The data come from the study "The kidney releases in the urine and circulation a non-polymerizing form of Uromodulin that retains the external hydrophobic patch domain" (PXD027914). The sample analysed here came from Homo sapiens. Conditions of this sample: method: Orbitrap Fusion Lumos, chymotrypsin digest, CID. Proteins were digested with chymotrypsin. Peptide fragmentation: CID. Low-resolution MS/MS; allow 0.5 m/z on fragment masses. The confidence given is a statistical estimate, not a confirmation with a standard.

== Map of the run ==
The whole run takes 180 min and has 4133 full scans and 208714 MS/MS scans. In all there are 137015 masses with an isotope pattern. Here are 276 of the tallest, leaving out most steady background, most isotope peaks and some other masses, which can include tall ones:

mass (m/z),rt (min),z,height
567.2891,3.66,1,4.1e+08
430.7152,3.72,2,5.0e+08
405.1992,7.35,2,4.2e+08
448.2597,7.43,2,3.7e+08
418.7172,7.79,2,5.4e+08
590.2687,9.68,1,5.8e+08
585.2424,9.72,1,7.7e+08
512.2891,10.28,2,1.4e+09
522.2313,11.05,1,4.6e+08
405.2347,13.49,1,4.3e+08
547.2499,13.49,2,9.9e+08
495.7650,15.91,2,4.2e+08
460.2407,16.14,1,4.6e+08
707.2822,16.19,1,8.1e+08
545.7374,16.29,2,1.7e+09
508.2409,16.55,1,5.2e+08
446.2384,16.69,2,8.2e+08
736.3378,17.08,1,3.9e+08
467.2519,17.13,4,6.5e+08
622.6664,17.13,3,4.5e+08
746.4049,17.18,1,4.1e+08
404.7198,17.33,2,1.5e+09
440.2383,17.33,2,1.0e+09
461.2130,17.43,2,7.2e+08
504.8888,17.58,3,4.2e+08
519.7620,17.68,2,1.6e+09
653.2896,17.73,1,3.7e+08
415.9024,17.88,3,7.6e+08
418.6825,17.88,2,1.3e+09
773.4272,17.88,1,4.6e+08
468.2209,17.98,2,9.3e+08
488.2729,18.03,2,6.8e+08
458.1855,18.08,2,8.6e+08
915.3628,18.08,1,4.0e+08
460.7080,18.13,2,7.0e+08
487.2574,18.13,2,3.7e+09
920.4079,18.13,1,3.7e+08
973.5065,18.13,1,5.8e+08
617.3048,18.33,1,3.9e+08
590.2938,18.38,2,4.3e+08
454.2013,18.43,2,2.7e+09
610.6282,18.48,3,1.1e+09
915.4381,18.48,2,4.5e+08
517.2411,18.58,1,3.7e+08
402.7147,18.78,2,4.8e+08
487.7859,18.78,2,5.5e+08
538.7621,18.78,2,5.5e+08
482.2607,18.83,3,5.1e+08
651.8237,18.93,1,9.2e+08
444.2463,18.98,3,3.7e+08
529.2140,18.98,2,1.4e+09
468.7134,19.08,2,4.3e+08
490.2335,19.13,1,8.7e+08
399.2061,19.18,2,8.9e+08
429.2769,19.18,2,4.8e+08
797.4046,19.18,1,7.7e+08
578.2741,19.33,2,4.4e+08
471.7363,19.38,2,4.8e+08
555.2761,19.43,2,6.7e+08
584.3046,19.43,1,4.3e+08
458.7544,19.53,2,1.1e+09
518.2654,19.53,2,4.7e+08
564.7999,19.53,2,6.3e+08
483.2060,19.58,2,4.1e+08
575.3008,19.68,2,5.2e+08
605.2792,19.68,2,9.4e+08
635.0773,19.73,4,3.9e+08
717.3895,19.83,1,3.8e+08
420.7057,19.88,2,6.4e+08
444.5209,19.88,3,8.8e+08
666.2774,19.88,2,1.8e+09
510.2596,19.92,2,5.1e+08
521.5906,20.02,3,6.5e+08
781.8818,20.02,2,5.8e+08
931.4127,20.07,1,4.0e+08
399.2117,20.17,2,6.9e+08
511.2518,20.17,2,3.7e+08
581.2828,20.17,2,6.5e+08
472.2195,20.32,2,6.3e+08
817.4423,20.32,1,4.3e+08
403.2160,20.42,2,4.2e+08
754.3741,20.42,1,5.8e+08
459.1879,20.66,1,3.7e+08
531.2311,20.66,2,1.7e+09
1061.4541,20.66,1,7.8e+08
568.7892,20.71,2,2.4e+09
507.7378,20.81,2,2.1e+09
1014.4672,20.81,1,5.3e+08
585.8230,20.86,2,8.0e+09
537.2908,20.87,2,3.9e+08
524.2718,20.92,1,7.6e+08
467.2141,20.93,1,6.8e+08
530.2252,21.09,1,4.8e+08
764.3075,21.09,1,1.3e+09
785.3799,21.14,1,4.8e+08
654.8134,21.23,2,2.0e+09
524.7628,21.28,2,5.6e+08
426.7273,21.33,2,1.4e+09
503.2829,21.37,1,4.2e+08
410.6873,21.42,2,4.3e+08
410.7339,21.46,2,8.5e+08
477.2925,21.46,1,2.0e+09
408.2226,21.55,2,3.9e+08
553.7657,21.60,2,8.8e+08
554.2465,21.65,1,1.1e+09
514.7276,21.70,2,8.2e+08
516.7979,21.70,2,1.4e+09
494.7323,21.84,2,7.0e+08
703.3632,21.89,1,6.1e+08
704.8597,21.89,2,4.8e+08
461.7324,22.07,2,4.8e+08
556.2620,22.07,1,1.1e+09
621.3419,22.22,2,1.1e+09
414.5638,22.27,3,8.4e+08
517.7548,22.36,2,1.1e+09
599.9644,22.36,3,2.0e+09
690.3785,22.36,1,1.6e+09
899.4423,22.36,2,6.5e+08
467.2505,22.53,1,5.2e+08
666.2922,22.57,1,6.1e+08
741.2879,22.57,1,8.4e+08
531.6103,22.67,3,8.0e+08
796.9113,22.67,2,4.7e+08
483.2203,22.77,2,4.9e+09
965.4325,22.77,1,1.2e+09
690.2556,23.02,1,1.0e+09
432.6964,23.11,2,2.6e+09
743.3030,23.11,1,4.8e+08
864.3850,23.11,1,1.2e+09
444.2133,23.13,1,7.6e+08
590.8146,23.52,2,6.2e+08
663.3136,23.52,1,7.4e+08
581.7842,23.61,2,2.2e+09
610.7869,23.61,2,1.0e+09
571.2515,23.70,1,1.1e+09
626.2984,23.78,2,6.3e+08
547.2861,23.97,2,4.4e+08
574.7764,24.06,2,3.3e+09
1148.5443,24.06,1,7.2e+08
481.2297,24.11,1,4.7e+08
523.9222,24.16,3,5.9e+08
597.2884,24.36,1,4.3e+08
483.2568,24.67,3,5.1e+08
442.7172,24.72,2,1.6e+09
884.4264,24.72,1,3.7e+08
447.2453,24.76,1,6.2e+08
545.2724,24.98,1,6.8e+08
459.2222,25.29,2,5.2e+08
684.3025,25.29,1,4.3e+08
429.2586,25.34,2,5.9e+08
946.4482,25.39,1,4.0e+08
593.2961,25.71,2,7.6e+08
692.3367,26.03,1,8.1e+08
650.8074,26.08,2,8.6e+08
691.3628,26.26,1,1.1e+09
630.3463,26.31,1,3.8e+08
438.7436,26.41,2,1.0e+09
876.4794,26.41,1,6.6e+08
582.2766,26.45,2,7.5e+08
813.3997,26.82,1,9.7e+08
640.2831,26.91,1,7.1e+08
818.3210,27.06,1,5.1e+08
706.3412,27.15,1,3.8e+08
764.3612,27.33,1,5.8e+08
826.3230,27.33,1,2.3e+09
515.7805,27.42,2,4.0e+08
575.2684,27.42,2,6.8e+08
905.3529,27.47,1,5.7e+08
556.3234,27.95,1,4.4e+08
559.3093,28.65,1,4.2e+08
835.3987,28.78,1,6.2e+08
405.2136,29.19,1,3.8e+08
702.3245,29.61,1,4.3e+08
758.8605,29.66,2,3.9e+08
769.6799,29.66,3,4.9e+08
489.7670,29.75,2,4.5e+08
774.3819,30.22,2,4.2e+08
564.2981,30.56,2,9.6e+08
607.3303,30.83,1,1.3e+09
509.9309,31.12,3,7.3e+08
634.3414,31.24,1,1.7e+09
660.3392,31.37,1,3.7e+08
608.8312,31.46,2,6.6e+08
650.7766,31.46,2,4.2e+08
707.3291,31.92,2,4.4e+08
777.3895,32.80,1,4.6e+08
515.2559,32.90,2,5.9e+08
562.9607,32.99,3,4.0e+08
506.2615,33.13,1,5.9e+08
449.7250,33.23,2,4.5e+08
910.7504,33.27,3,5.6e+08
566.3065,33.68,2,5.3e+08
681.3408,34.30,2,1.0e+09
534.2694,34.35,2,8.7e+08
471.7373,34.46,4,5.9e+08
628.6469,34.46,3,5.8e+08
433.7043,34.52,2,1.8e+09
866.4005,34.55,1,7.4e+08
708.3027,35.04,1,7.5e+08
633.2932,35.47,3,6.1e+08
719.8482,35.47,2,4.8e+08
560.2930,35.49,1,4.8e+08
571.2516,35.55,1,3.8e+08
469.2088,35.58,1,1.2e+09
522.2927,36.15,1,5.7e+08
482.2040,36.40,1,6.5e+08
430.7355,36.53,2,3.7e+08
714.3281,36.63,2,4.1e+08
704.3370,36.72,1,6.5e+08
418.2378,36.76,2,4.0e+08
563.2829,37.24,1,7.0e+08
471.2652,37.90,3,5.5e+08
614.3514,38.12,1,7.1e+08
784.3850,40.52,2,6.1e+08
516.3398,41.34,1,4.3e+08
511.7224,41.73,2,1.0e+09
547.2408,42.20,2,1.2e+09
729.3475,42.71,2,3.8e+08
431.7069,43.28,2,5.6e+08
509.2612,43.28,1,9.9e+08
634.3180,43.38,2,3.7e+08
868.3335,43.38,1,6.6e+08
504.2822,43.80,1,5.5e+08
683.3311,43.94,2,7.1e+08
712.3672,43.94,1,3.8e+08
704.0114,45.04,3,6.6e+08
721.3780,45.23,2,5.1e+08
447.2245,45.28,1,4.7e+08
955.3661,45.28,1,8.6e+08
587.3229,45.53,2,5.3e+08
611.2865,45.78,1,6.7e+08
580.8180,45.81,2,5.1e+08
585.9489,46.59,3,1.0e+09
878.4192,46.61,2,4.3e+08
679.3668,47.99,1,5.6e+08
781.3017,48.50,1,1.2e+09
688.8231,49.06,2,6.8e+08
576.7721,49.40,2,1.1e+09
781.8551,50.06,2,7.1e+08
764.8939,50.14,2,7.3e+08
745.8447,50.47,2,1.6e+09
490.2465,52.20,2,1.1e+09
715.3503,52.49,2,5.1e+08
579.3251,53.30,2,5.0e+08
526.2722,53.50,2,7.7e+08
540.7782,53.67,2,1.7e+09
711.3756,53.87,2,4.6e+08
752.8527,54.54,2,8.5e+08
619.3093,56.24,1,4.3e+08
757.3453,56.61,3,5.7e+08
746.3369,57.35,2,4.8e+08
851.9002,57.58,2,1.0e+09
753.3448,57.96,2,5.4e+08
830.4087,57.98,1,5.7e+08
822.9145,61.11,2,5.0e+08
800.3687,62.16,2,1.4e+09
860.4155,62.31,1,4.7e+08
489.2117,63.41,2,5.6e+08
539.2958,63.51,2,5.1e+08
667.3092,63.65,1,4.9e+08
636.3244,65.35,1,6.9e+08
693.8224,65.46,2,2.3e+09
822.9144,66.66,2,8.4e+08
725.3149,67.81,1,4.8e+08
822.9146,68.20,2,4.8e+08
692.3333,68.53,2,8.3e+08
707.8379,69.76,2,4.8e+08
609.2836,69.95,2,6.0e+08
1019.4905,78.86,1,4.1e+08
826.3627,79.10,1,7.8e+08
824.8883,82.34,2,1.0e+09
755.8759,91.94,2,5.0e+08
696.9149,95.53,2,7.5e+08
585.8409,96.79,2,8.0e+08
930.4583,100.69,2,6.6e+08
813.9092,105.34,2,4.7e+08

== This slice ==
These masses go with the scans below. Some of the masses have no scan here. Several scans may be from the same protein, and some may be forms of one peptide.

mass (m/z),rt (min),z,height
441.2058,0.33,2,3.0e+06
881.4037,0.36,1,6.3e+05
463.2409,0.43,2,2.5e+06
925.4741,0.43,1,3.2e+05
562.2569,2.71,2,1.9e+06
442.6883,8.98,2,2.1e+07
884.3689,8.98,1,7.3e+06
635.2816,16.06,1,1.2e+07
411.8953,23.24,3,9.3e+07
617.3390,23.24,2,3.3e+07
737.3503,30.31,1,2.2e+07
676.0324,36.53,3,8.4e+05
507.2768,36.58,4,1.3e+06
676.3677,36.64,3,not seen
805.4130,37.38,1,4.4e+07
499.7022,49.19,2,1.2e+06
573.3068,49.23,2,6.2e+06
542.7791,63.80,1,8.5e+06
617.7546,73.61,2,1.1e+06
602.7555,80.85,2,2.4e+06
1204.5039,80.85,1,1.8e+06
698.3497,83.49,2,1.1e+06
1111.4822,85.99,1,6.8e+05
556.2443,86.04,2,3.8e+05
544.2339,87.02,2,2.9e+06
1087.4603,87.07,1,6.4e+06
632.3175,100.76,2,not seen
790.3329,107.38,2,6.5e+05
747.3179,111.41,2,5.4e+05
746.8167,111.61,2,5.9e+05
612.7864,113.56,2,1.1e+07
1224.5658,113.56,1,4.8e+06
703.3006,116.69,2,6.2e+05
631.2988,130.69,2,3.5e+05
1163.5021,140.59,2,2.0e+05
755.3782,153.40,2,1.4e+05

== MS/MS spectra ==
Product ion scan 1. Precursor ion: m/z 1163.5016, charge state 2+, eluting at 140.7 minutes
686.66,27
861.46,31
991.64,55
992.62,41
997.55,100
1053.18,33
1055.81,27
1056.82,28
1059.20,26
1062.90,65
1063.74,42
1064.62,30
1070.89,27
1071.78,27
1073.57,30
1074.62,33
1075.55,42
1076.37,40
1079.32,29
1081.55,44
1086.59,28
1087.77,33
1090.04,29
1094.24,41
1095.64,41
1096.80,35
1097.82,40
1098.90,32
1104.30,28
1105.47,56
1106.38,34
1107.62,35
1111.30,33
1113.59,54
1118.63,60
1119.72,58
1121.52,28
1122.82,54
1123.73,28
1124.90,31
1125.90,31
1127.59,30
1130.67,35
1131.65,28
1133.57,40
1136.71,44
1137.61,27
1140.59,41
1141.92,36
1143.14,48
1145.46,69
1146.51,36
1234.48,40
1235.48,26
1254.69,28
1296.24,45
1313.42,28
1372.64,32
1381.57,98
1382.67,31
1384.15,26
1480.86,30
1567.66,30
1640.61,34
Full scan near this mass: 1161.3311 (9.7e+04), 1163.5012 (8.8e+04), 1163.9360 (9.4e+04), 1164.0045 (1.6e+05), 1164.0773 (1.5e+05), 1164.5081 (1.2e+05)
Putative peptide: SNMPVETSVFEEDGWVTDHF
How sure: fairly confident, 90%
Protein: Thyrotropin-releasing hormone-degrading ectoenzyme (TRHDE, Q9UKU6)
Fragment matches: 861.46 = y7 | 997.55 = y17^2 | 1062.90 = y18^2 | 1105.47 = y9 | 1106.38 = y9 iso1 | 1234.48 = y10 | 1235.48 = y10 iso1 | 1381.57 = y11 | 1382.67 = y11 iso1 | 1480.86 = y12 | 1567.66 = y13

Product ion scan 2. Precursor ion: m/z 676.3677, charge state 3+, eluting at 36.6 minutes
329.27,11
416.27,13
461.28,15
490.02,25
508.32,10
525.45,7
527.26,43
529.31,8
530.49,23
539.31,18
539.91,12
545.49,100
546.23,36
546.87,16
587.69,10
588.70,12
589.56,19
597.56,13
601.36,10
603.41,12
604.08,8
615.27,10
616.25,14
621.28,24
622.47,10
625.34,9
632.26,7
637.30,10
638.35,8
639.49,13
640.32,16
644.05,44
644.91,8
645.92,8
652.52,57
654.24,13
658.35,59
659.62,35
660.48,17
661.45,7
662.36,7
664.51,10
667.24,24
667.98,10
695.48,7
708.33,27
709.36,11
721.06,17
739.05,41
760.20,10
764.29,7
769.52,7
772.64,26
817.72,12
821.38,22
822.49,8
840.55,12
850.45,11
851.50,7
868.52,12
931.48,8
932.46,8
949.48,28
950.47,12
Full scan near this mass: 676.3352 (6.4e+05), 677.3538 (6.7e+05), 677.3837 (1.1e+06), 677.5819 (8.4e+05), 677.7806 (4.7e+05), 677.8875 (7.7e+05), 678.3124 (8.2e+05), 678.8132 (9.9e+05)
Putative peptide: HASRVAVEKVQLAEDRAF with an M+1 precursor
How sure: confident, 99%
Protein: Thyrotropin-releasing hormone-degrading ectoenzyme (TRHDE, Q9UKU6)
Fragment matches: 490.02 = b9^2 | 508.32 = y4 | 539.31 = b10^2 | 545.49 = b15^3 | 603.41 = b11^2 | 637.30 = y5 | 659.62 = b12^2 | 695.48 = b13^2 | 708.33 = y6 | 709.36 = y6 iso1 | 760.20 = b14^2 | 817.72 = b15^2 | 821.38 = y7 | 822.49 = y7 iso1 | 850.45 = b8 | 851.50 = b8 iso1 | 932.46 = y8-NH3 | 949.48 = y8 | 950.47 = y8 iso1

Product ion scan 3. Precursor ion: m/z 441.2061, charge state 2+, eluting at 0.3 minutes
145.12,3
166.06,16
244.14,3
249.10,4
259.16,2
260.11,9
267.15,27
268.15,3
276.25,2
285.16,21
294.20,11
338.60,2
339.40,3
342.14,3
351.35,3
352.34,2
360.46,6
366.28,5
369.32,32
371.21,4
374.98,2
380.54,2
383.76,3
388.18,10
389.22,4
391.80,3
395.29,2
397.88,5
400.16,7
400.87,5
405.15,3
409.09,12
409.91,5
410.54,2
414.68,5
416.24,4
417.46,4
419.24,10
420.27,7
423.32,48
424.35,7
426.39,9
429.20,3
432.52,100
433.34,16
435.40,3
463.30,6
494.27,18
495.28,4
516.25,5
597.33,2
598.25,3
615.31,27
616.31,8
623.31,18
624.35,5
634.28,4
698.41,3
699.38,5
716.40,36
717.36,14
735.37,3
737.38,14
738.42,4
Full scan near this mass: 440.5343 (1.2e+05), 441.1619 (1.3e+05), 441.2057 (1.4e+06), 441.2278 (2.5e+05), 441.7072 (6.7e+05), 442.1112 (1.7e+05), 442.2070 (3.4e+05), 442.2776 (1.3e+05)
Putative peptide: SGNEKVTM[+15.9949]
How sure: confident, 99%
Protein: Keratin, type I cytoskeletal 10 (KRT10, P13645) (or a close relative), a common contaminant
Fragment matches: 145.12 = b2 | 166.06 = y1 | 249.10 = y2-H2O | 259.16 = b3 | 267.15 = y2 | 366.28 = y3 | 369.32 = y6^2 | 371.21 = b4-NH3 | 388.18 = b4 | 432.52 = precursor-H2O^2 | 494.27 = y4 | 495.28 = y4 iso1 | 516.25 = b5 | 597.33 = b6-H2O | 598.25 = b6-NH3 | 615.31 = b6 | 616.31 = b6 iso1 | 623.31 = y5 | 624.35 = y5 iso1 | 698.41 = b7-H2O | 699.38 = b7-NH3 | 716.40 = b7 | 717.36 = b7 iso1 | 737.38 = y6 | 738.42 = y6 iso1

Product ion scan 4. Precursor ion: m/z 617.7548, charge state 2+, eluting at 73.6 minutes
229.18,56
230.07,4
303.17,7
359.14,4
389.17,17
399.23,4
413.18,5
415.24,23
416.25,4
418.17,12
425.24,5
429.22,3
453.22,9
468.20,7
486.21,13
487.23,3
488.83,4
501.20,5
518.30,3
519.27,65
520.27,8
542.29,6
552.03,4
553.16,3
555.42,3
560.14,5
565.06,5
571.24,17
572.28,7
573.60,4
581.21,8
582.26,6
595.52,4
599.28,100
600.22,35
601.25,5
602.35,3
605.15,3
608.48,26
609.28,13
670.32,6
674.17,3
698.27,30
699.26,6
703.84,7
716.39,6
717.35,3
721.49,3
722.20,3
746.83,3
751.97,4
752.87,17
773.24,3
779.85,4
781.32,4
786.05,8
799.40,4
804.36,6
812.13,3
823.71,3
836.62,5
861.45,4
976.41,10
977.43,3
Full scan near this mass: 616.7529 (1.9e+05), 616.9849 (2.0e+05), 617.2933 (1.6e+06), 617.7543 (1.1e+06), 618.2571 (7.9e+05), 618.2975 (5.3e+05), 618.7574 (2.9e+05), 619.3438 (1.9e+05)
Putative peptide: EEDGWVTDHF
How sure: confident, 99%
Protein: Thyrotropin-releasing hormone-degrading ectoenzyme (TRHDE, Q9UKU6)
Fragment matches: 303.17 = y2 | 413.18 = b4-H2O | 418.17 = y3 | 501.20 = y4-H2O | 519.27 = y4 | 520.27 = y4 iso1 | 599.28 = b5-H2O | 600.22 = b5-H2O iso1 | 698.27 = b6-H2O | 699.26 = b6-H2O iso1 | 716.39 = b6 | 717.35 = b6 iso1 | 799.40 = b7-H2O | 804.36 = y6 | 861.45 = y7 | 976.41 = y8 | 977.43 = y8 iso1

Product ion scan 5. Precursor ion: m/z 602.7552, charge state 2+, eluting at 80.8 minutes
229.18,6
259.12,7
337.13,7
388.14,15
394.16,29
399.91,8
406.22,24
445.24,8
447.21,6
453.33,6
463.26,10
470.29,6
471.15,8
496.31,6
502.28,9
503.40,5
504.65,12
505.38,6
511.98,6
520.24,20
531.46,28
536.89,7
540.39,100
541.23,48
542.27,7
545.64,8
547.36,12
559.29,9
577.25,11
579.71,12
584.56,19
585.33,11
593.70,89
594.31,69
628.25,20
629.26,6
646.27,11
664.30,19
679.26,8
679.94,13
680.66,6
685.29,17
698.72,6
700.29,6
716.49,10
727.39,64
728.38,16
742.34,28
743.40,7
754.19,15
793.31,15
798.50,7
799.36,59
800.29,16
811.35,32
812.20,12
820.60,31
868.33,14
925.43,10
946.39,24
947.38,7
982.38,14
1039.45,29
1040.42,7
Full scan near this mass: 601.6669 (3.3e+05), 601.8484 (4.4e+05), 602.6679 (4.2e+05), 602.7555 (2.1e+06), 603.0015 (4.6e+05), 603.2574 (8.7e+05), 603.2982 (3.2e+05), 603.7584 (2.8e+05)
Putative peptide: GGGSFGGGSFGGGGF
How sure: confident, 99%
Protein: Keratin, type I cytoskeletal 10 (KRT10, P13645) (or a close relative), a common contaminant
Fragment matches: 259.12 = b4 | 337.13 = y4 | 388.14 = b5-H2O | 394.16 = y5 | 406.22 = b5 | 445.24 = b6-H2O | 463.26 = b6 | 502.28 = b7-H2O | 520.24 = b7 | 559.29 = b8-H2O | 577.25 = b8 | 593.70 = precursor-H2O^2 | 628.25 = y7 | 629.26 = y7 iso1 | 646.27 = b9-H2O | 664.30 = b9 | 685.29 = y8 | 742.34 = y9 | 743.40 = y9 iso1 | 793.31 = b10-H2O | 799.36 = y10 | 800.29 = y10 iso1 | 811.35 = b10 | 812.20 = b10 iso1 | 868.33 = b11 | 925.43 = b12 | 946.39 = y11 | 947.38 = y11 iso1 | 982.38 = b13 | 1039.45 = b14 | 1040.42 = b14 iso1

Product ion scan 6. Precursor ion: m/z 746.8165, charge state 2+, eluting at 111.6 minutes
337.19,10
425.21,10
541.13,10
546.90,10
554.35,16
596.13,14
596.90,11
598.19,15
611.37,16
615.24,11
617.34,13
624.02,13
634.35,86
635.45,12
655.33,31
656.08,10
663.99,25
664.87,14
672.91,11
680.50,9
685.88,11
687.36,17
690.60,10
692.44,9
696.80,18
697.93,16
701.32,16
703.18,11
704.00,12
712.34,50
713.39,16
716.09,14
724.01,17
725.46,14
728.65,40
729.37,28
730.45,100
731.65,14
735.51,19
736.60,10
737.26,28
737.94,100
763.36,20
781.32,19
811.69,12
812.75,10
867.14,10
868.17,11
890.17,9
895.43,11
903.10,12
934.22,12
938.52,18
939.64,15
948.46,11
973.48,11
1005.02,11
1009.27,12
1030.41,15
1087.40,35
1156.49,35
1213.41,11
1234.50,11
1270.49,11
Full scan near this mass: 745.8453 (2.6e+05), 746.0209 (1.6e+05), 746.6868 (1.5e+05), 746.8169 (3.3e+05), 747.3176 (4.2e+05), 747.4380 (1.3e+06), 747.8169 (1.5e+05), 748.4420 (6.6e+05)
Putative peptide: GGGSFGGGGFGGGGFGGGF
How sure: confident, 99%
Protein: Keratin, type I cytoskeletal 10 (KRT10, P13645) (or a close relative), a common contaminant
Fragment matches: 337.19 = y4 | 541.13 = y6 | 598.19 = y7 | 634.35 = b9 | 635.45 = b9 iso1 | 655.33 = y8 | 712.34 = y9 | 713.39 = y9 iso1 | 737.94 = precursor-H2O^2 | 763.36 = b10-H2O | 781.32 = b10 | 895.43 = b12 | 973.48 = y12 | 1030.41 = y13 | 1087.40 = y14 | 1156.49 = b15 | 1213.41 = b16 | 1234.50 = y15 | 1270.49 = b17

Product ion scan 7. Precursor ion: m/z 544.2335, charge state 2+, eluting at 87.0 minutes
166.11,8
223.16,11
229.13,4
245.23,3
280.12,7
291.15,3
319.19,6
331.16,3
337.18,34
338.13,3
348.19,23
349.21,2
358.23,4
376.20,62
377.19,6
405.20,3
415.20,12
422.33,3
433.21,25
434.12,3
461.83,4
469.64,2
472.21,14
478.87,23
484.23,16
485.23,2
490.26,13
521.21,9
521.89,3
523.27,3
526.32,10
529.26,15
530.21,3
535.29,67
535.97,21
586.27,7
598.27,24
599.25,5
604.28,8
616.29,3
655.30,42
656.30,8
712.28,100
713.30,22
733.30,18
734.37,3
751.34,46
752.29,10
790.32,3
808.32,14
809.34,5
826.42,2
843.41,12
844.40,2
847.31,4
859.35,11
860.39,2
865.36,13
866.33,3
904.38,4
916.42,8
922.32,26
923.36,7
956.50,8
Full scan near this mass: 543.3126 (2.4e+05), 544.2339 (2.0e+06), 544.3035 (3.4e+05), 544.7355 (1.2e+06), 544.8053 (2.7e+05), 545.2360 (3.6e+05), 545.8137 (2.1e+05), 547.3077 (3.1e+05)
Against scan 6, the neutral mass is about 405.17 Da lighter. Shared peaks include that scan's y4, y7, y8 and y9. Shifted by that mass: scan 6's b9 to 229.13 (b4 here), b10 to 376.20 (b5 here), b12 to 490.26 (b7 here), b15 to 751.34 (b10 here), b16 to 808.32 (b11 here).
Putative peptide: GGGGFGGGGFGGGF
How sure: confident, 99%
Protein: Keratin, type I cytoskeletal 10 (KRT10, P13645) (or a close relative), a common contaminant
Fragment matches: 166.11 = y1 | 223.16 = y2 | 229.13 = b4 | 280.12 = y3 | 319.19 = y4-H2O | 337.18 = y4 | 348.19 = a5 | 358.23 = b5-H2O | 376.20 = b5 | 377.19 = b5 iso1 | 405.20 = a6 | 415.20 = b6-H2O | 433.21 = b6 | 434.12 = b6 iso1 | 472.21 = b7-H2O | 484.23 = y5 | 485.23 = y5 iso1 | 490.26 = b7 | 523.27 = y6-H2O | 529.26 = b8-H2O | 530.21 = b8-H2O iso1 | 535.29 = precursor-H2O^2 | 586.27 = b9-H2O | 598.27 = y7 | 599.25 = y7 iso1 | 604.28 = b9 | 655.30 = y8 | 656.30 = y8 iso1 | 712.28 = y9 | 713.30 = y9 iso1 | 733.30 = b10-H2O | 734.37 = b10-H2O iso1 | 751.34 = b10 | 752.29 = b10 iso1 | 790.32 = b11-H2O | 808.32 = b11 | 809.34 = b11 iso1 | 847.31 = b12-H2O | 859.35 = y10 | 860.39 = y10 iso1 | 865.36 = b12 | 866.33 = b12 iso1 | 904.38 = b13-H2O | 916.42 = y11 | 922.32 = b13 | 923.36 = b13 iso1

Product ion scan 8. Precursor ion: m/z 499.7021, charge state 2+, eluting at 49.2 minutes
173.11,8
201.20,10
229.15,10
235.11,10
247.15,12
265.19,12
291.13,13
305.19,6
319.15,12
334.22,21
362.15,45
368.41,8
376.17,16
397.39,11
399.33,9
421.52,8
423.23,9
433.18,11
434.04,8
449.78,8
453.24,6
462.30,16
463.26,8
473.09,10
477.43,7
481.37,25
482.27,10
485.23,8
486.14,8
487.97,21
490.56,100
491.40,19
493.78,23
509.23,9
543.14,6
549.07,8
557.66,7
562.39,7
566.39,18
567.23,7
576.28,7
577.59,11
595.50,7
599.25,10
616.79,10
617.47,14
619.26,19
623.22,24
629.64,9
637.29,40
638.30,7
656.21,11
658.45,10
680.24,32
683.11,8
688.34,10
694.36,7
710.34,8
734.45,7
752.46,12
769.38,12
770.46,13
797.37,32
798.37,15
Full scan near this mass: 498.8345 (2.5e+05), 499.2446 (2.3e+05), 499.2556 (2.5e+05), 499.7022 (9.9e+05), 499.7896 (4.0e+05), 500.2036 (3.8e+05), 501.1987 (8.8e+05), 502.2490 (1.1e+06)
Putative peptide: GGGFGGGFGGGDG
How sure: fairly confident, 85%
Close rivals: GGGFGGGFGGDGG - doubtful, 5%
Fragment matches (top candidate): 173.11 = y2-H2O | 291.13 = a4 | 305.19 = y4 | 319.15 = b4 | 362.15 = y5 | 376.17 = b5 | 433.18 = b6 | 490.56 = precursor-H2O^2 | 509.23 = y6 | 619.26 = b8-H2O | 623.22 = y8 | 637.29 = b8 | 638.30 = b8 iso1 | 680.24 = y9 | 694.36 = b9

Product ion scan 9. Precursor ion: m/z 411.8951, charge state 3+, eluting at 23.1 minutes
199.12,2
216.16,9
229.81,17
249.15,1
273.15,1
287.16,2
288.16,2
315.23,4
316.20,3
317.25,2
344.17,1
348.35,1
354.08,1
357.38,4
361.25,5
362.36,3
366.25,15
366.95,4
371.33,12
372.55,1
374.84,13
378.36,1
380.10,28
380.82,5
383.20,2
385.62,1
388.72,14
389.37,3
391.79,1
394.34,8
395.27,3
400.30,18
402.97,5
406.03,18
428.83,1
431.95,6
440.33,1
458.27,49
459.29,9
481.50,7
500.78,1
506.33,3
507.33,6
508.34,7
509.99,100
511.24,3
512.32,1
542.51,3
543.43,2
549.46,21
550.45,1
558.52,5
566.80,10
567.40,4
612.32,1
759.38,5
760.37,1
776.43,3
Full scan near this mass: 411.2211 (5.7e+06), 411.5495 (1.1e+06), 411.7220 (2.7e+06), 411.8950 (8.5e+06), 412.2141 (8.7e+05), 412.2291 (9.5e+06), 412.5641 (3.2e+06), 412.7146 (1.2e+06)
Putative peptide: TNGVRTFPSVR
How sure: confident, 99%
Fragment matches: 216.16 = b2 | 229.81 = y4^2 | 361.25 = y3 | 380.10 = b7-H2O^2 or b7-NH3^2 | 388.72 = b7^2 | 406.03 = precursor-H2O^3 | 431.95 = y7^2 | 458.27 = y4 | 459.29 = y4 iso1 | 509.99 = y9^2 | 511.24 = b5-NH3 | 512.32 = b5-NH3 iso1 | 566.80 = y10^2 | 759.38 = b7-NH3 | 760.37 = b7-NH3 iso1 | 776.43 = b7

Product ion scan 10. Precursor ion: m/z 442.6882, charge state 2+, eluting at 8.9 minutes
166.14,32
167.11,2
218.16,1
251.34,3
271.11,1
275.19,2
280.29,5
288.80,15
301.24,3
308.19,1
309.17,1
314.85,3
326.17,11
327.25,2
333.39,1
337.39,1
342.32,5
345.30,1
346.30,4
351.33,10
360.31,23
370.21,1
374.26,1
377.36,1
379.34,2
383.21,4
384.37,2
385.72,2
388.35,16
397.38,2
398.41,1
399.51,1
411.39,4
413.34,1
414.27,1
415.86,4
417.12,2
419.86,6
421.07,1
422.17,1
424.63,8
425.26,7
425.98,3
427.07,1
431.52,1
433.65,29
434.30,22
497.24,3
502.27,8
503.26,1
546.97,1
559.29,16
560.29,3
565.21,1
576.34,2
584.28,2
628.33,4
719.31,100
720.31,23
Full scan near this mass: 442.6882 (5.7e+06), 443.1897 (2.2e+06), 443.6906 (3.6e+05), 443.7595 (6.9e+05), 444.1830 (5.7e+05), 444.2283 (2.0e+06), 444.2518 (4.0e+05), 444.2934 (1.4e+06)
Putative peptide: RGSSGGGC[+57.0215]F
How sure: confident, 99%
Protein: Keratin, type I cytoskeletal 10 (KRT10, P13645) (or a close relative), a common contaminant
Fragment matches: 166.14 = y1 | 301.24 = b3 | 326.17 = y2 | 351.33 = b8-H2O^2 | 360.31 = b8^2 or a4 | 383.21 = y3 | 388.35 = b4 | 433.65 = precursor-H2O^2 | 497.24 = y5 | 502.27 = b6 | 503.26 = b6 iso1 | 559.29 = b7 | 560.29 = b7 iso1 | 584.28 = y6 | 719.31 = b8 | 720.31 = b8 iso1

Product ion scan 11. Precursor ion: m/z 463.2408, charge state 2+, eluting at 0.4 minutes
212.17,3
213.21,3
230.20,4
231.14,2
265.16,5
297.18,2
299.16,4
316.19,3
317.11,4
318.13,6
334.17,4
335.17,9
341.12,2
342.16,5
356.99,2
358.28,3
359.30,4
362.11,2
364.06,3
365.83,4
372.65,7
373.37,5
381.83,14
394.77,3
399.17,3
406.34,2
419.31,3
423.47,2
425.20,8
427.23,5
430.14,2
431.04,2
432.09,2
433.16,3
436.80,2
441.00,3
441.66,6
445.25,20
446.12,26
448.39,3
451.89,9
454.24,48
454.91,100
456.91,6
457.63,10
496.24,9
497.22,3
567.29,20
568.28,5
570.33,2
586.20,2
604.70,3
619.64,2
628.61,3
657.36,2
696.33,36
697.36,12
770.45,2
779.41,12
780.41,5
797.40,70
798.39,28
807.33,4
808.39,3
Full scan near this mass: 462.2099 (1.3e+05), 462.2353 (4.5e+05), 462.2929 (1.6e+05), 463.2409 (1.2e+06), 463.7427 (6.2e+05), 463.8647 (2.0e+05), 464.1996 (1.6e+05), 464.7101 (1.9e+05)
Putative peptide: KTEAASRY
How sure: confident, 99%
Protein: Mucin-1 (MUC1, P15941)
Fragment matches: 212.17 = b2-H2O | 230.20 = b2 | 341.12 = b3-H2O | 342.16 = b3-NH3 | 359.30 = b3 | 425.20 = y3 | 430.14 = b4 | 454.24 = precursor-H2O^2 | 496.24 = y4 | 497.22 = y4 iso1 | 567.29 = y5 | 568.28 = y5 iso1 | 570.33 = b6-H2O | 696.33 = y6 | 697.36 = y6 iso1 | 779.41 = y7-H2O | 797.40 = y7 | 798.39 = y7 iso1

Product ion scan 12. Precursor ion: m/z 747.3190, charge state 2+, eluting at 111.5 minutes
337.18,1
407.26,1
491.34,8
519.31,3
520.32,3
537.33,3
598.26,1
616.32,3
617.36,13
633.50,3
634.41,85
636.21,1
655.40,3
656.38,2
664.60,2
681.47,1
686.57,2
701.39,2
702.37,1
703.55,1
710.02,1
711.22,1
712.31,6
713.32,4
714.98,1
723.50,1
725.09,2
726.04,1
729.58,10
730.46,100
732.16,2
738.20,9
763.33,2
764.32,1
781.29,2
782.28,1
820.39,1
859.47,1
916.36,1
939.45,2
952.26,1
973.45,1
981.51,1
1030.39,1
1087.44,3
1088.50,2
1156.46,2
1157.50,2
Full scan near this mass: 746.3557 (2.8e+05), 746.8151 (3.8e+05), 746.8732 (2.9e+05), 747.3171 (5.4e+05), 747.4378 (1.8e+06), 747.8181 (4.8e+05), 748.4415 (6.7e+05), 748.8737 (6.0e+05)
Putative peptide: GGGSFGGGGFGGGGFGGGF with an M+1 precursor
How sure: confident, 99%
Protein: Keratin, type I cytoskeletal 10 (KRT10, P13645) (or a close relative), a common contaminant
Fragment matches: 520.32 = b7 | 616.32 = b9-H2O | 617.36 = b9-NH3 | 634.41 = b9 | 655.40 = y8 | 712.31 = y9 | 738.20 = precursor-H2O^2 | 1087.44 = y14 | 1088.50 = y14 iso1

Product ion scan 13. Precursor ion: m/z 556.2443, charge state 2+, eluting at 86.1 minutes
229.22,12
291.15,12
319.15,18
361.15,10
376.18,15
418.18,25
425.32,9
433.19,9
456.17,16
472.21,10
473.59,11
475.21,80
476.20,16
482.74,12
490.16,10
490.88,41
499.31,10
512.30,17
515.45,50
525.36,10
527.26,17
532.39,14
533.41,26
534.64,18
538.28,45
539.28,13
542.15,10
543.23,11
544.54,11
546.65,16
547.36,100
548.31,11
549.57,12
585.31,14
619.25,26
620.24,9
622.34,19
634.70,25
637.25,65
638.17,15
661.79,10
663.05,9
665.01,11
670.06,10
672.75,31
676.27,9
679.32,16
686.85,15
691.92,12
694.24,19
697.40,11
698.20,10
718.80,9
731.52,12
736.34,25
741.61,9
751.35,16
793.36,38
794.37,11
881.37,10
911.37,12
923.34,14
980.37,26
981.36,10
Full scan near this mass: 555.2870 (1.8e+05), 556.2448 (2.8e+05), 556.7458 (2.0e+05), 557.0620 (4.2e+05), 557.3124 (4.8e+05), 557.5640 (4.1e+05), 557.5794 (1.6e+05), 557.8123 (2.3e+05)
Putative peptide: GGGFGGGFGGDGGL
How sure: confident, 99%
Protein: Keratin, type I cytoskeletal 10 (KRT10, P13645) (or a close relative), a common contaminant
Fragment matches: 291.15 = a4 | 319.15 = b4 | 361.15 = y4 | 376.18 = b5 | 418.18 = y5 | 433.19 = b6 | 472.21 = b7-H2O | 475.21 = y6 | 476.20 = y6 iso1 | 490.16 = b7 | 547.36 = precursor-H2O^2 | 619.25 = b8-H2O | 620.24 = b8-H2O iso1 | 622.34 = y7 | 637.25 = b8 | 638.17 = b8 iso1 | 676.27 = b9-H2O | 679.32 = y8 | 694.24 = b9 | 736.34 = y9 | 751.35 = b10 | 793.36 = y10 | 794.37 = y10 iso1 | 923.34 = b12 | 980.37 = b13 | 981.36 = b13 iso1

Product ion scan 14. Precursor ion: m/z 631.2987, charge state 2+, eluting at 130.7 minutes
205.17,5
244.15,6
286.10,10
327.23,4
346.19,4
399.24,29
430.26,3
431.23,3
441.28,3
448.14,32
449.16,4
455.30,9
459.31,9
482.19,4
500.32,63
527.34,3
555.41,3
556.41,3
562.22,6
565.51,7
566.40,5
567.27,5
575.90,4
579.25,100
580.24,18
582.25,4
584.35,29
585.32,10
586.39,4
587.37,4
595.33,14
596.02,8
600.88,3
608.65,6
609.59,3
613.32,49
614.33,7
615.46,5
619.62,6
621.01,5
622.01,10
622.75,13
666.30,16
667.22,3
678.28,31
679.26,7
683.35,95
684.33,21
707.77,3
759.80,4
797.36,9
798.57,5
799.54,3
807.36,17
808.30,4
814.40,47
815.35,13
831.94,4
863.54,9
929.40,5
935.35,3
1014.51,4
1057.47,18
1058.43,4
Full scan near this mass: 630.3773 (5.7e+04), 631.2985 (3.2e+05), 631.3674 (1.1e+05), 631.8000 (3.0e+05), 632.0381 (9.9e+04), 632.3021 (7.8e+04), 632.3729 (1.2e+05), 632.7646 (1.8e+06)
Putative peptide: VNIQEVMDQW
How sure: confident, 99%
Protein: Thyrotropin-releasing hormone-degrading ectoenzyme (TRHDE, Q9UKU6)
Fragment matches: 205.17 = y1 | 327.23 = b3 | 430.26 = y3-H2O | 431.23 = y3-NH3 | 448.14 = y3 | 449.16 = y3 iso1 | 455.30 = b4 | 562.22 = y4-NH3 | 567.27 = b5-NH3 | 579.25 = y4 | 580.24 = y4 iso1 | 584.35 = b5 | 585.32 = b5 iso1 | 666.30 = b6-NH3 | 667.22 = b6-NH3 iso1 | 678.28 = y5 | 679.26 = y5 iso1 | 683.35 = b6 | 684.33 = b6 iso1 | 797.36 = b7-NH3 | 807.36 = y6 | 808.30 = y6 iso1 | 814.40 = b7 | 815.35 = b7 iso1 | 929.40 = b8 | 935.35 = y7 | 1057.47 = b9 | 1058.43 = b9 iso1

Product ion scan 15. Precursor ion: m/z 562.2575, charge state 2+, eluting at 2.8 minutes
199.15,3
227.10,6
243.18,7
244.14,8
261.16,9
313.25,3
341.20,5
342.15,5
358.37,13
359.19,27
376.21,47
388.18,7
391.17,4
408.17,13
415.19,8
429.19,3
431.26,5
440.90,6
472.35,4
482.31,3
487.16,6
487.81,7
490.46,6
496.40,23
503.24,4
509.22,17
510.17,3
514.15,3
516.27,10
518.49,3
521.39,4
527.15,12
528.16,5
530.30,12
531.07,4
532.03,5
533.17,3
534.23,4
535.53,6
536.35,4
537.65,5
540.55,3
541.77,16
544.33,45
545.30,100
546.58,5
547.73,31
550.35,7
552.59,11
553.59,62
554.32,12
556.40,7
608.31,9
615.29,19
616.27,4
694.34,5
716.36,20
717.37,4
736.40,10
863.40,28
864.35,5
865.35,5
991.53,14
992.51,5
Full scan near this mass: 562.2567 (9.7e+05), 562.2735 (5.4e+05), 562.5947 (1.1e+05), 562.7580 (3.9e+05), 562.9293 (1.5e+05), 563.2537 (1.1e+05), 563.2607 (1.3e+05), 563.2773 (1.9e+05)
Relative to scan 3, the neutral mass is about 242.10 Da heavier. The peaks in common include that scan's b4, b5, b6 and b7. Shifted by that mass: scan 3's y1 to 408.17 (y3 here), y2 to 509.22 (y4 here), y3 to 608.31 (y5 here), y4 to 736.40 (y6 here).
Putative peptide: SGNEKVTM[+15.9949]QN
How sure: confident, 99%
Protein: Keratin, type I cytoskeletal 10 (KRT10, P13645) (or a close relative), a common contaminant
Fragment matches: 243.18 = y2-H2O | 244.14 = y2-NH3 | 261.16 = y2 | 388.18 = b4 | 391.17 = y3-NH3 | 408.17 = y3 | 496.40 = b9^2 | 509.22 = y4 | 510.17 = y4 iso1 | 516.27 = b5 | 553.59 = precursor-H2O^2 | 608.31 = y5 | 615.29 = b6 | 616.27 = b6 iso1 | 716.36 = b7 | 717.37 = b7 iso1 | 736.40 = y6 | 863.40 = b8 | 864.35 = b8 iso1 | 991.53 = b9 | 992.51 = b9 iso1

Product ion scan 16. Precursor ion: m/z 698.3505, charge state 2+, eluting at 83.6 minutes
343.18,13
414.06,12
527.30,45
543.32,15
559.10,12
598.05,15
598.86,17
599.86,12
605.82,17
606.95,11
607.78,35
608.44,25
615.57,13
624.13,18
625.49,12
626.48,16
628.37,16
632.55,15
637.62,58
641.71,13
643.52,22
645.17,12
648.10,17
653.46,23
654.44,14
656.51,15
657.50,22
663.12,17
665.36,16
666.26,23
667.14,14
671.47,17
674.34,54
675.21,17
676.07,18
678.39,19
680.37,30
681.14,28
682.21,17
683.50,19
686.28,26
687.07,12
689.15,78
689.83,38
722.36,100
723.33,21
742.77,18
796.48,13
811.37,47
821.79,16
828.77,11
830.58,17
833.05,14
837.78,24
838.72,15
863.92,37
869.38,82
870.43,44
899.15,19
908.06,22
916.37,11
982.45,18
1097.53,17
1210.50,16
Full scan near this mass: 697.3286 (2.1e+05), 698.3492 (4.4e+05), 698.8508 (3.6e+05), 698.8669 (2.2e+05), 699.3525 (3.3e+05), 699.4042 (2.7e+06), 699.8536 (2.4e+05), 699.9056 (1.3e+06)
Putative peptide: GQLDIFPARDTY
How sure: confident, 99%
Protein: Mucin-1 (MUC1, P15941)
Fragment matches: 414.06 = b4 | 527.30 = b5 | 605.82 = y10^2 | 607.78 = b11^2 | 625.49 = y5 | 674.34 = b6 | 675.21 = b6 iso1 | 689.15 = precursor-H2O^2 | 722.36 = y6 | 723.33 = y6 iso1 | 869.38 = y7 | 870.43 = y7 iso1 | 982.45 = y8 | 1097.53 = y9 | 1210.50 = y10

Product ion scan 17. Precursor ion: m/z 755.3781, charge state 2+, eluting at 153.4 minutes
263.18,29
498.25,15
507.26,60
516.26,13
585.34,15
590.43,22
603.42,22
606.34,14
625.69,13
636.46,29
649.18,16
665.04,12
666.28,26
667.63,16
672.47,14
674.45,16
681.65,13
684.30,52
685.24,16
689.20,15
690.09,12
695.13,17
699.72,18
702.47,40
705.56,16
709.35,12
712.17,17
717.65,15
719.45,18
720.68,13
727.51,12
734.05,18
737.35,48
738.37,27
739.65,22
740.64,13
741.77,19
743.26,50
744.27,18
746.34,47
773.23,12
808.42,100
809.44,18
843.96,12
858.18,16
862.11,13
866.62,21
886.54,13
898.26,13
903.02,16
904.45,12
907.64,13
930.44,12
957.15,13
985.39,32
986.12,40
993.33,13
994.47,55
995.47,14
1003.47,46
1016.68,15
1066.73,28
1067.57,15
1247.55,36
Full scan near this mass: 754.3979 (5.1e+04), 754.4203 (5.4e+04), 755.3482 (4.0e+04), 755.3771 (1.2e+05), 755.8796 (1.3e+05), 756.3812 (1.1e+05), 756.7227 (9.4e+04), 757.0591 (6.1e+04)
Putative peptide: TISDVSVSDVPFPF
How sure: fairly confident, 90%
Protein: Mucin-1 (MUC1, P15941)
Fragment matches: 263.18 = y2 | 498.25 = b5-H2O | 507.26 = y4 | 516.26 = b5 | 585.34 = b6-H2O | 603.42 = b6 | 606.34 = y5 | 684.30 = b7-H2O | 685.24 = b7-H2O iso1 | 702.47 = b7 | 746.34 = precursor-H2O^2 | 808.42 = y7 | 809.44 = y7 iso1 | 904.45 = b9 | 994.47 = y9 | 995.47 = y9 iso1 | 1003.47 = b10 | 1247.55 = b12

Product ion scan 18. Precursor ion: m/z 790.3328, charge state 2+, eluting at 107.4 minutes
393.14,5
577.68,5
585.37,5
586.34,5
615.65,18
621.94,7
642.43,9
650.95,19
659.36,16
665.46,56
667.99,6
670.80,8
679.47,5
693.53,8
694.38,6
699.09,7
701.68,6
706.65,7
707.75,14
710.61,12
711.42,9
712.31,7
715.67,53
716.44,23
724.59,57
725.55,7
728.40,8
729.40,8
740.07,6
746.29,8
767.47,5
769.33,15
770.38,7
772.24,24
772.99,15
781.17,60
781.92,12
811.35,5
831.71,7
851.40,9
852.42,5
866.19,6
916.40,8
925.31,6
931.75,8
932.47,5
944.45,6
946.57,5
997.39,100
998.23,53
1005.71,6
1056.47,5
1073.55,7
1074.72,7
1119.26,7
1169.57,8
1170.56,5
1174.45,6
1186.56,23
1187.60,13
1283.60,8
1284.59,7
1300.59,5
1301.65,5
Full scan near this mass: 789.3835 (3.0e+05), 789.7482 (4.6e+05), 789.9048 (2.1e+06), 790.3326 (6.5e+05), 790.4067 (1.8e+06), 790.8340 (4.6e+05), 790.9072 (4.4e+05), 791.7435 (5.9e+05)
Relative to scan 5, this peptide measures about 375.16 Da heavier. Recurring here: that scan's b10 and b12. Moved by the same mass: that scan's y5 to 769.33 (y10 here), y10 to 1174.45 (y15 here).
Putative peptide: GGGSFGGGSFGGGGFGGGGF
How sure: leaning, 80%
Protein: Keratin, type I cytoskeletal 10 (KRT10, P13645) (or a close relative), a common contaminant, if the peptide is right
Fragment matches: 769.33 = y10 | 770.38 = y10 iso1 | 781.17 = precursor-H2O^2 | 811.35 = b10 | 916.40 = y11 | 925.31 = b12 | 1174.45 = y15 | 1186.56 = b15 | 1187.60 = b15 iso1 | 1300.59 = b17 | 1301.65 = b17 iso1

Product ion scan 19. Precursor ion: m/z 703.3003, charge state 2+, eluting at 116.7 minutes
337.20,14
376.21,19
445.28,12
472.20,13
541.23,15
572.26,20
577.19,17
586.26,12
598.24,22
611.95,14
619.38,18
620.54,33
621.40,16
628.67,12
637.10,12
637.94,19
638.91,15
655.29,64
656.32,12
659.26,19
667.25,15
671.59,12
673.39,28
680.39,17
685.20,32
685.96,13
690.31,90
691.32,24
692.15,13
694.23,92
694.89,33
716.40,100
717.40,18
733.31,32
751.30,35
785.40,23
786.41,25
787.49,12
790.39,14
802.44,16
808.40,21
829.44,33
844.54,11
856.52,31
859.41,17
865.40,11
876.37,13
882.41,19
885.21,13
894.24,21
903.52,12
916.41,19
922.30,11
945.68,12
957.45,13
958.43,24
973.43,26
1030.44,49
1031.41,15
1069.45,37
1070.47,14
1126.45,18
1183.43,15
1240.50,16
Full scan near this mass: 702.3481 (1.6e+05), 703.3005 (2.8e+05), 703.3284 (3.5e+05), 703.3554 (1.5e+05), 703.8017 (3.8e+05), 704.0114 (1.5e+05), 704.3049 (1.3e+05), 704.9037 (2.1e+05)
Against scan 7, the neutral mass is about 318.13 Da heavier. The peaks in common include that scan's b5, b10, b11, b12, b13, y4, y7 and y8. Moved by the same mass: scan 7's y2 to 541.23 (y6 here), y5 to 802.44 (y9 here), y9 to 1030.44 (y13 here).
Putative peptide: GGGGFGGGGFGGGFGGGF
How sure: confident, 99%
Protein: Keratin, type I cytoskeletal 10 (KRT10, P13645) (or a close relative), a common contaminant
Fragment matches: 337.20 = y4 | 376.21 = b5 | 472.20 = b7-H2O | 541.23 = y6 | 586.26 = b9-H2O | 598.24 = y7 | 655.29 = y8 | 656.32 = y8 iso1 | 694.23 = precursor-H2O^2 | 733.31 = b10-H2O | 751.30 = b10 | 790.39 = b11-H2O | 802.44 = y9 | 808.40 = b11 | 859.41 = y10 | 865.40 = b12 | 916.41 = y11 | 922.30 = b13 | 973.43 = y12 | 1030.44 = y13 | 1031.41 = y13 iso1 | 1069.45 = b14 | 1070.47 = b14 iso1 | 1126.45 = b15 | 1183.43 = b16 | 1240.50 = b17

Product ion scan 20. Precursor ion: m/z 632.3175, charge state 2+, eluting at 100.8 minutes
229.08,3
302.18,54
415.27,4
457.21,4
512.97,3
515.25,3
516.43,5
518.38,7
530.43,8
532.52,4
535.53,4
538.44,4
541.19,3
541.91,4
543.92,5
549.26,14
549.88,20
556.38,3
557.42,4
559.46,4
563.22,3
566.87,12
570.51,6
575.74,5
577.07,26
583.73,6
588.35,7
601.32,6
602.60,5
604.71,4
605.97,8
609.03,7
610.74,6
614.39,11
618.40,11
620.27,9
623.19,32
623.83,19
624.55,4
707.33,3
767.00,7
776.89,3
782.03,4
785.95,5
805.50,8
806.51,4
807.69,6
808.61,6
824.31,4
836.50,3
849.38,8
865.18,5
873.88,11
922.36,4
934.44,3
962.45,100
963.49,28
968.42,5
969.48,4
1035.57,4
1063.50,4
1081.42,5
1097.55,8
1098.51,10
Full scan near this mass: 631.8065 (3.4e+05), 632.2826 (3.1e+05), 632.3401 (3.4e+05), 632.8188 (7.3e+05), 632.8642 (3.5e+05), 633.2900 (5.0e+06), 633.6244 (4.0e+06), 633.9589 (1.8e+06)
Putative peptide: LSEEKDFLPW
How sure: confident, 99%
Protein: Thyrotropin-releasing hormone-degrading ectoenzyme (TRHDE, Q9UKU6)
Fragment matches: 302.18 = y2 or a3 | 415.27 = y3 | 566.87 = y9-H2O^2 | 623.19 = precursor-H2O^2 | 805.50 = y6 | 806.51 = y6 iso1 | 849.38 = b7 | 962.45 = b8 | 963.49 = b8 iso1 | 1063.50 = y8

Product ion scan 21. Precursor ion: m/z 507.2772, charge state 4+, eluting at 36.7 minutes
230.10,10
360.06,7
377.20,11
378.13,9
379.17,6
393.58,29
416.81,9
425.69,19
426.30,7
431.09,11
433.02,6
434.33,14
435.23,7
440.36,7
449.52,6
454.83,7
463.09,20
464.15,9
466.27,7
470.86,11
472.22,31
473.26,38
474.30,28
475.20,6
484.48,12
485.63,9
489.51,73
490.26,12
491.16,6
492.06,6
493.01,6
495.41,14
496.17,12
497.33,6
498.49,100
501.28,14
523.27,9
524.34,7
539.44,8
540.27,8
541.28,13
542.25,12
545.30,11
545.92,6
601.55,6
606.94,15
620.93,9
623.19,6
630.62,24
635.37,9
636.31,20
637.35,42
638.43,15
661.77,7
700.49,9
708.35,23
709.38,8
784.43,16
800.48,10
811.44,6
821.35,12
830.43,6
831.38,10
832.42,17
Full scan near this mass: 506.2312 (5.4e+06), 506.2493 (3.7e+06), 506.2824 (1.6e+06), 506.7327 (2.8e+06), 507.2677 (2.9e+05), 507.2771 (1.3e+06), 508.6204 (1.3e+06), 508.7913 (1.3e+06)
Putative peptide: HASRVAVEKVQLAEDRAF
How sure: confident, 99%
Protein: Thyrotropin-releasing hormone-degrading ectoenzyme (TRHDE, Q9UKU6)
Fragment matches: 489.51 = b9^2 | 606.94 = y16^3 | 630.62 = y17^3 | 637.35 = y5 | 638.43 = y5 iso1 | 708.35 = y6 | 709.38 = y6 iso1 | 821.35 = y7 | 832.42 = b8-H2O

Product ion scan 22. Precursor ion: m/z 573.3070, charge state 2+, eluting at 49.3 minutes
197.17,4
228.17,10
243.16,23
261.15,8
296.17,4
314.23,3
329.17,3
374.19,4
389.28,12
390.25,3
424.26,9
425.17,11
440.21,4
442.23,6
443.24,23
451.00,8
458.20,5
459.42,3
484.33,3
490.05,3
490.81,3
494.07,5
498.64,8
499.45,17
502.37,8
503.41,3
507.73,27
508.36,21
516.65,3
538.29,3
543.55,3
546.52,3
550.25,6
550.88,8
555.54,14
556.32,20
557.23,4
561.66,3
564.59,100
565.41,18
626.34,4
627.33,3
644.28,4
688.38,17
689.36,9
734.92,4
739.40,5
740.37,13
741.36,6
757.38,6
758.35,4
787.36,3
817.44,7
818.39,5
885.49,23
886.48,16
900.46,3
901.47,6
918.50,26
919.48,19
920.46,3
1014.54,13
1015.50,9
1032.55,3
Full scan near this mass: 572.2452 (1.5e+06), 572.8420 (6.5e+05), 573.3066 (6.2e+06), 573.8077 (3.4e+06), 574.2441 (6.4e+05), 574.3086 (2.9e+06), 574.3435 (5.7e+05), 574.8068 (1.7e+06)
Putative peptide: LNTEGELKEL
How sure: confident, 99%
Protein: Thyrotropin-releasing hormone-degrading ectoenzyme (TRHDE, Q9UKU6)
Fragment matches: 228.17 = b2 | 243.16 = y2-H2O | 261.15 = y2 | 329.17 = b3 | 389.28 = y3 | 390.25 = y3 iso1 | 440.21 = b4-H2O | 443.24 = b8^2 | 458.20 = b4 | 484.33 = y4-H2O | 502.37 = y4 | 503.41 = y4 iso1 | 507.73 = b9^2 or y9-H2O^2 | 564.59 = precursor-H2O^2 | 626.34 = b6-H2O | 644.28 = b6 | 688.38 = y6 | 689.36 = y6 iso1 | 739.40 = b7-H2O | 740.37 = b7-NH3 | 741.36 = b7-NH3 iso1 | 757.38 = b7 | 817.44 = y7 | 885.49 = b8 | 886.48 = b8 iso1 | 900.46 = y8-H2O | 901.47 = y8-NH3 | 918.50 = y8 | 919.48 = y8 iso1 | 1014.54 = b9 | 1032.55 = y9

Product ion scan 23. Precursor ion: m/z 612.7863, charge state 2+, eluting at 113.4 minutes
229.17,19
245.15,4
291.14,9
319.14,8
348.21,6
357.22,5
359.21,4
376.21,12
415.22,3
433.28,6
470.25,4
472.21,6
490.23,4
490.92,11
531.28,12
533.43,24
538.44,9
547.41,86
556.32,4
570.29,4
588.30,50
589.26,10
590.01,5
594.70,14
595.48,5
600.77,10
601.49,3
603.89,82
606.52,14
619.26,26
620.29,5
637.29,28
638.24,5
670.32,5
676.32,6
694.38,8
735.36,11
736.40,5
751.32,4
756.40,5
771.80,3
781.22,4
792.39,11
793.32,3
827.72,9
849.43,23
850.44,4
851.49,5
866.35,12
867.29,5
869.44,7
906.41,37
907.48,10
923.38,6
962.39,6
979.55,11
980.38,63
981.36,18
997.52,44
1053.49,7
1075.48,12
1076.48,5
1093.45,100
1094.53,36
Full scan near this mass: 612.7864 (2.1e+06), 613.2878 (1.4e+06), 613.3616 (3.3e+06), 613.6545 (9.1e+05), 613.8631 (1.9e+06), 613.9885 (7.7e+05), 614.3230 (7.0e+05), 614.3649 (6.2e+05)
Relative to scan 13, this peptide measures about 113.08 Da heavier. The peaks in common include scan 13's b5, b6, b7, b8, b9, b10, b12 and b13. Shifted by that mass: scan 13's y5 to 531.28 (y6 here), y6 to 588.30 (y7 here), y7 to 735.36 (y8 here), y8 to 792.39 (y9 here), y9 to 849.43 (y10 here).
Putative peptide: GGGFGGGFGGDGGLL
How sure: confident, 99%
Protein: Keratin, type I cytoskeletal 10 (KRT10, P13645) (or a close relative), a common contaminant
Fragment matches: 245.15 = y2 | 291.14 = a4 | 319.14 = b4 | 348.21 = a5 | 359.21 = y4 | 376.21 = b5 | 415.22 = b6-H2O | 433.28 = b6 | 472.21 = b7-H2O | 490.23 = b7 | 531.28 = y6 | 570.29 = y7-H2O | 588.30 = y7 | 589.26 = y7 iso1 | 603.89 = precursor-H2O^2 | 619.26 = b8-H2O | 620.29 = b8-H2O iso1 | 637.29 = b8 | 638.24 = b8 iso1 | 676.32 = b9-H2O | 694.38 = b9 | 735.36 = y8 | 736.40 = y8 iso1 | 751.32 = b10 | 792.39 = y9 | 793.32 = y9 iso1 | 849.43 = y10 | 850.44 = y10 iso1 | 866.35 = b11 | 867.29 = b11 iso1 | 906.41 = y11 | 907.48 = y11 iso1 | 923.38 = b12 | 962.39 = b13-H2O | 980.38 = b13 | 981.36 = b13 iso1 | 1053.49 = y12 | 1075.48 = b14-H2O | 1076.48 = b14-H2O iso1 | 1093.45 = b14 | 1094.53 = b14 iso1

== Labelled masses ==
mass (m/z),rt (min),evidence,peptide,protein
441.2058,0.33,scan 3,SGNEKVTM[+15.9949],"KRT10 (or a close relative), a contaminant"
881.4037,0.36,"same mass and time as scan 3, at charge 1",SGNEKVTM[+15.9949],"KRT10 (or a close relative), a contaminant"
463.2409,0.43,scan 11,KTEAASRY,MUC1
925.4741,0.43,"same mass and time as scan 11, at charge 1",KTEAASRY,MUC1
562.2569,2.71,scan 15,SGNEKVTM[+15.9949]QN,"KRT10 (or a close relative), a contaminant"
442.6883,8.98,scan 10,RGSSGGGC[+57.0215]F,"KRT10 (or a close relative), a contaminant"
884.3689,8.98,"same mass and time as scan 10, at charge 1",RGSSGGGC[+57.0215]F,"KRT10 (or a close relative), a contaminant"
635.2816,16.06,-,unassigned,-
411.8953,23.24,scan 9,TNGVRTFPSVR,-
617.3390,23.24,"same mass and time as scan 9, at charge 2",TNGVRTFPSVR,-
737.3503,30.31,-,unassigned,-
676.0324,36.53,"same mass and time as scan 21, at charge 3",HASRVAVEKVQLAEDRAF,TRHDE
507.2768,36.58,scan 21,HASRVAVEKVQLAEDRAF,TRHDE
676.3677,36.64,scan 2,HASRVAVEKVQLAEDRAF with an M+1 precursor,TRHDE
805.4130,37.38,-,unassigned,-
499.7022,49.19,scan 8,GGGFGGGFGGGDG,-
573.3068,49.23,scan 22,LNTEGELKEL,TRHDE
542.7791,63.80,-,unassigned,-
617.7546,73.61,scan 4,EEDGWVTDHF,TRHDE
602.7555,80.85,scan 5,GGGSFGGGSFGGGGF,"KRT10 (or a close relative), a contaminant"
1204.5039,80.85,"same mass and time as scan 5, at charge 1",GGGSFGGGSFGGGGF,"KRT10 (or a close relative), a contaminant"
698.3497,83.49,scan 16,GQLDIFPARDTY,MUC1
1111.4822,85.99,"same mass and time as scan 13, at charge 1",GGGFGGGFGGDGGL,"KRT10 (or a close relative), a contaminant"
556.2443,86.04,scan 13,GGGFGGGFGGDGGL,"KRT10 (or a close relative), a contaminant"
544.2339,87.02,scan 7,GGGGFGGGGFGGGF,"KRT10 (or a close relative), a contaminant"
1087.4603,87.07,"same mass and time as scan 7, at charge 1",GGGGFGGGGFGGGF,"KRT10 (or a close relative), a contaminant"
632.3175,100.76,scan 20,LSEEKDFLPW,TRHDE
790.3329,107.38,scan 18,GGGSFGGGSFGGGGFGGGGF (uncertain),"KRT10 (or a close relative), a contaminant, if the peptide is right"
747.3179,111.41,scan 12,GGGSFGGGGFGGGGFGGGF with an M+1 precursor,"KRT10 (or a close relative), a contaminant"
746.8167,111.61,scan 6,GGGSFGGGGFGGGGFGGGF,"KRT10 (or a close relative), a contaminant"
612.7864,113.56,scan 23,GGGFGGGFGGDGGLL,"KRT10 (or a close relative), a contaminant"
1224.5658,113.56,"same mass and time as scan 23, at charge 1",GGGFGGGFGGDGGLL,"KRT10 (or a close relative), a contaminant"
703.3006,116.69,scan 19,GGGGFGGGGFGGGFGGGF,"KRT10 (or a close relative), a contaminant"
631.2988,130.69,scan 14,VNIQEVMDQW,TRHDE
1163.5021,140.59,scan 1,SNMPVETSVFEEDGWVTDHF,TRHDE
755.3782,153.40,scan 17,TISDVSVSDVPFPF,MUC1

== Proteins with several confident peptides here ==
- Scans 1, 2, 4, 14, 20, 21 and 22: 6 peptides of Thyrotropin-releasing hormone-degrading ectoenzyme (TRHDE, Q9UKU6). These scans cover residues 228-245, 347-366, 627-636, 790-799 and 1014-1023 of its 1069 residues.
- Scans 3, 5, 6, 7, 10, 12, 13, 15, 19 and 23: 9 peptides of Keratin, type I cytoskeletal 10 (KRT10, P13645), a common contaminant. These scans cover residues 59-67 and 108-152 of its 584 residues. 2 of the peptides could also come from a close relative. Scan 18 may belong here too.
- Scans 11, 16 and 17: 3 peptides of Mucin-1 (MUC1, P15941). These scans cover residues 1125-1132, 1135-1148 and 1192-1203 of its 1255 residues.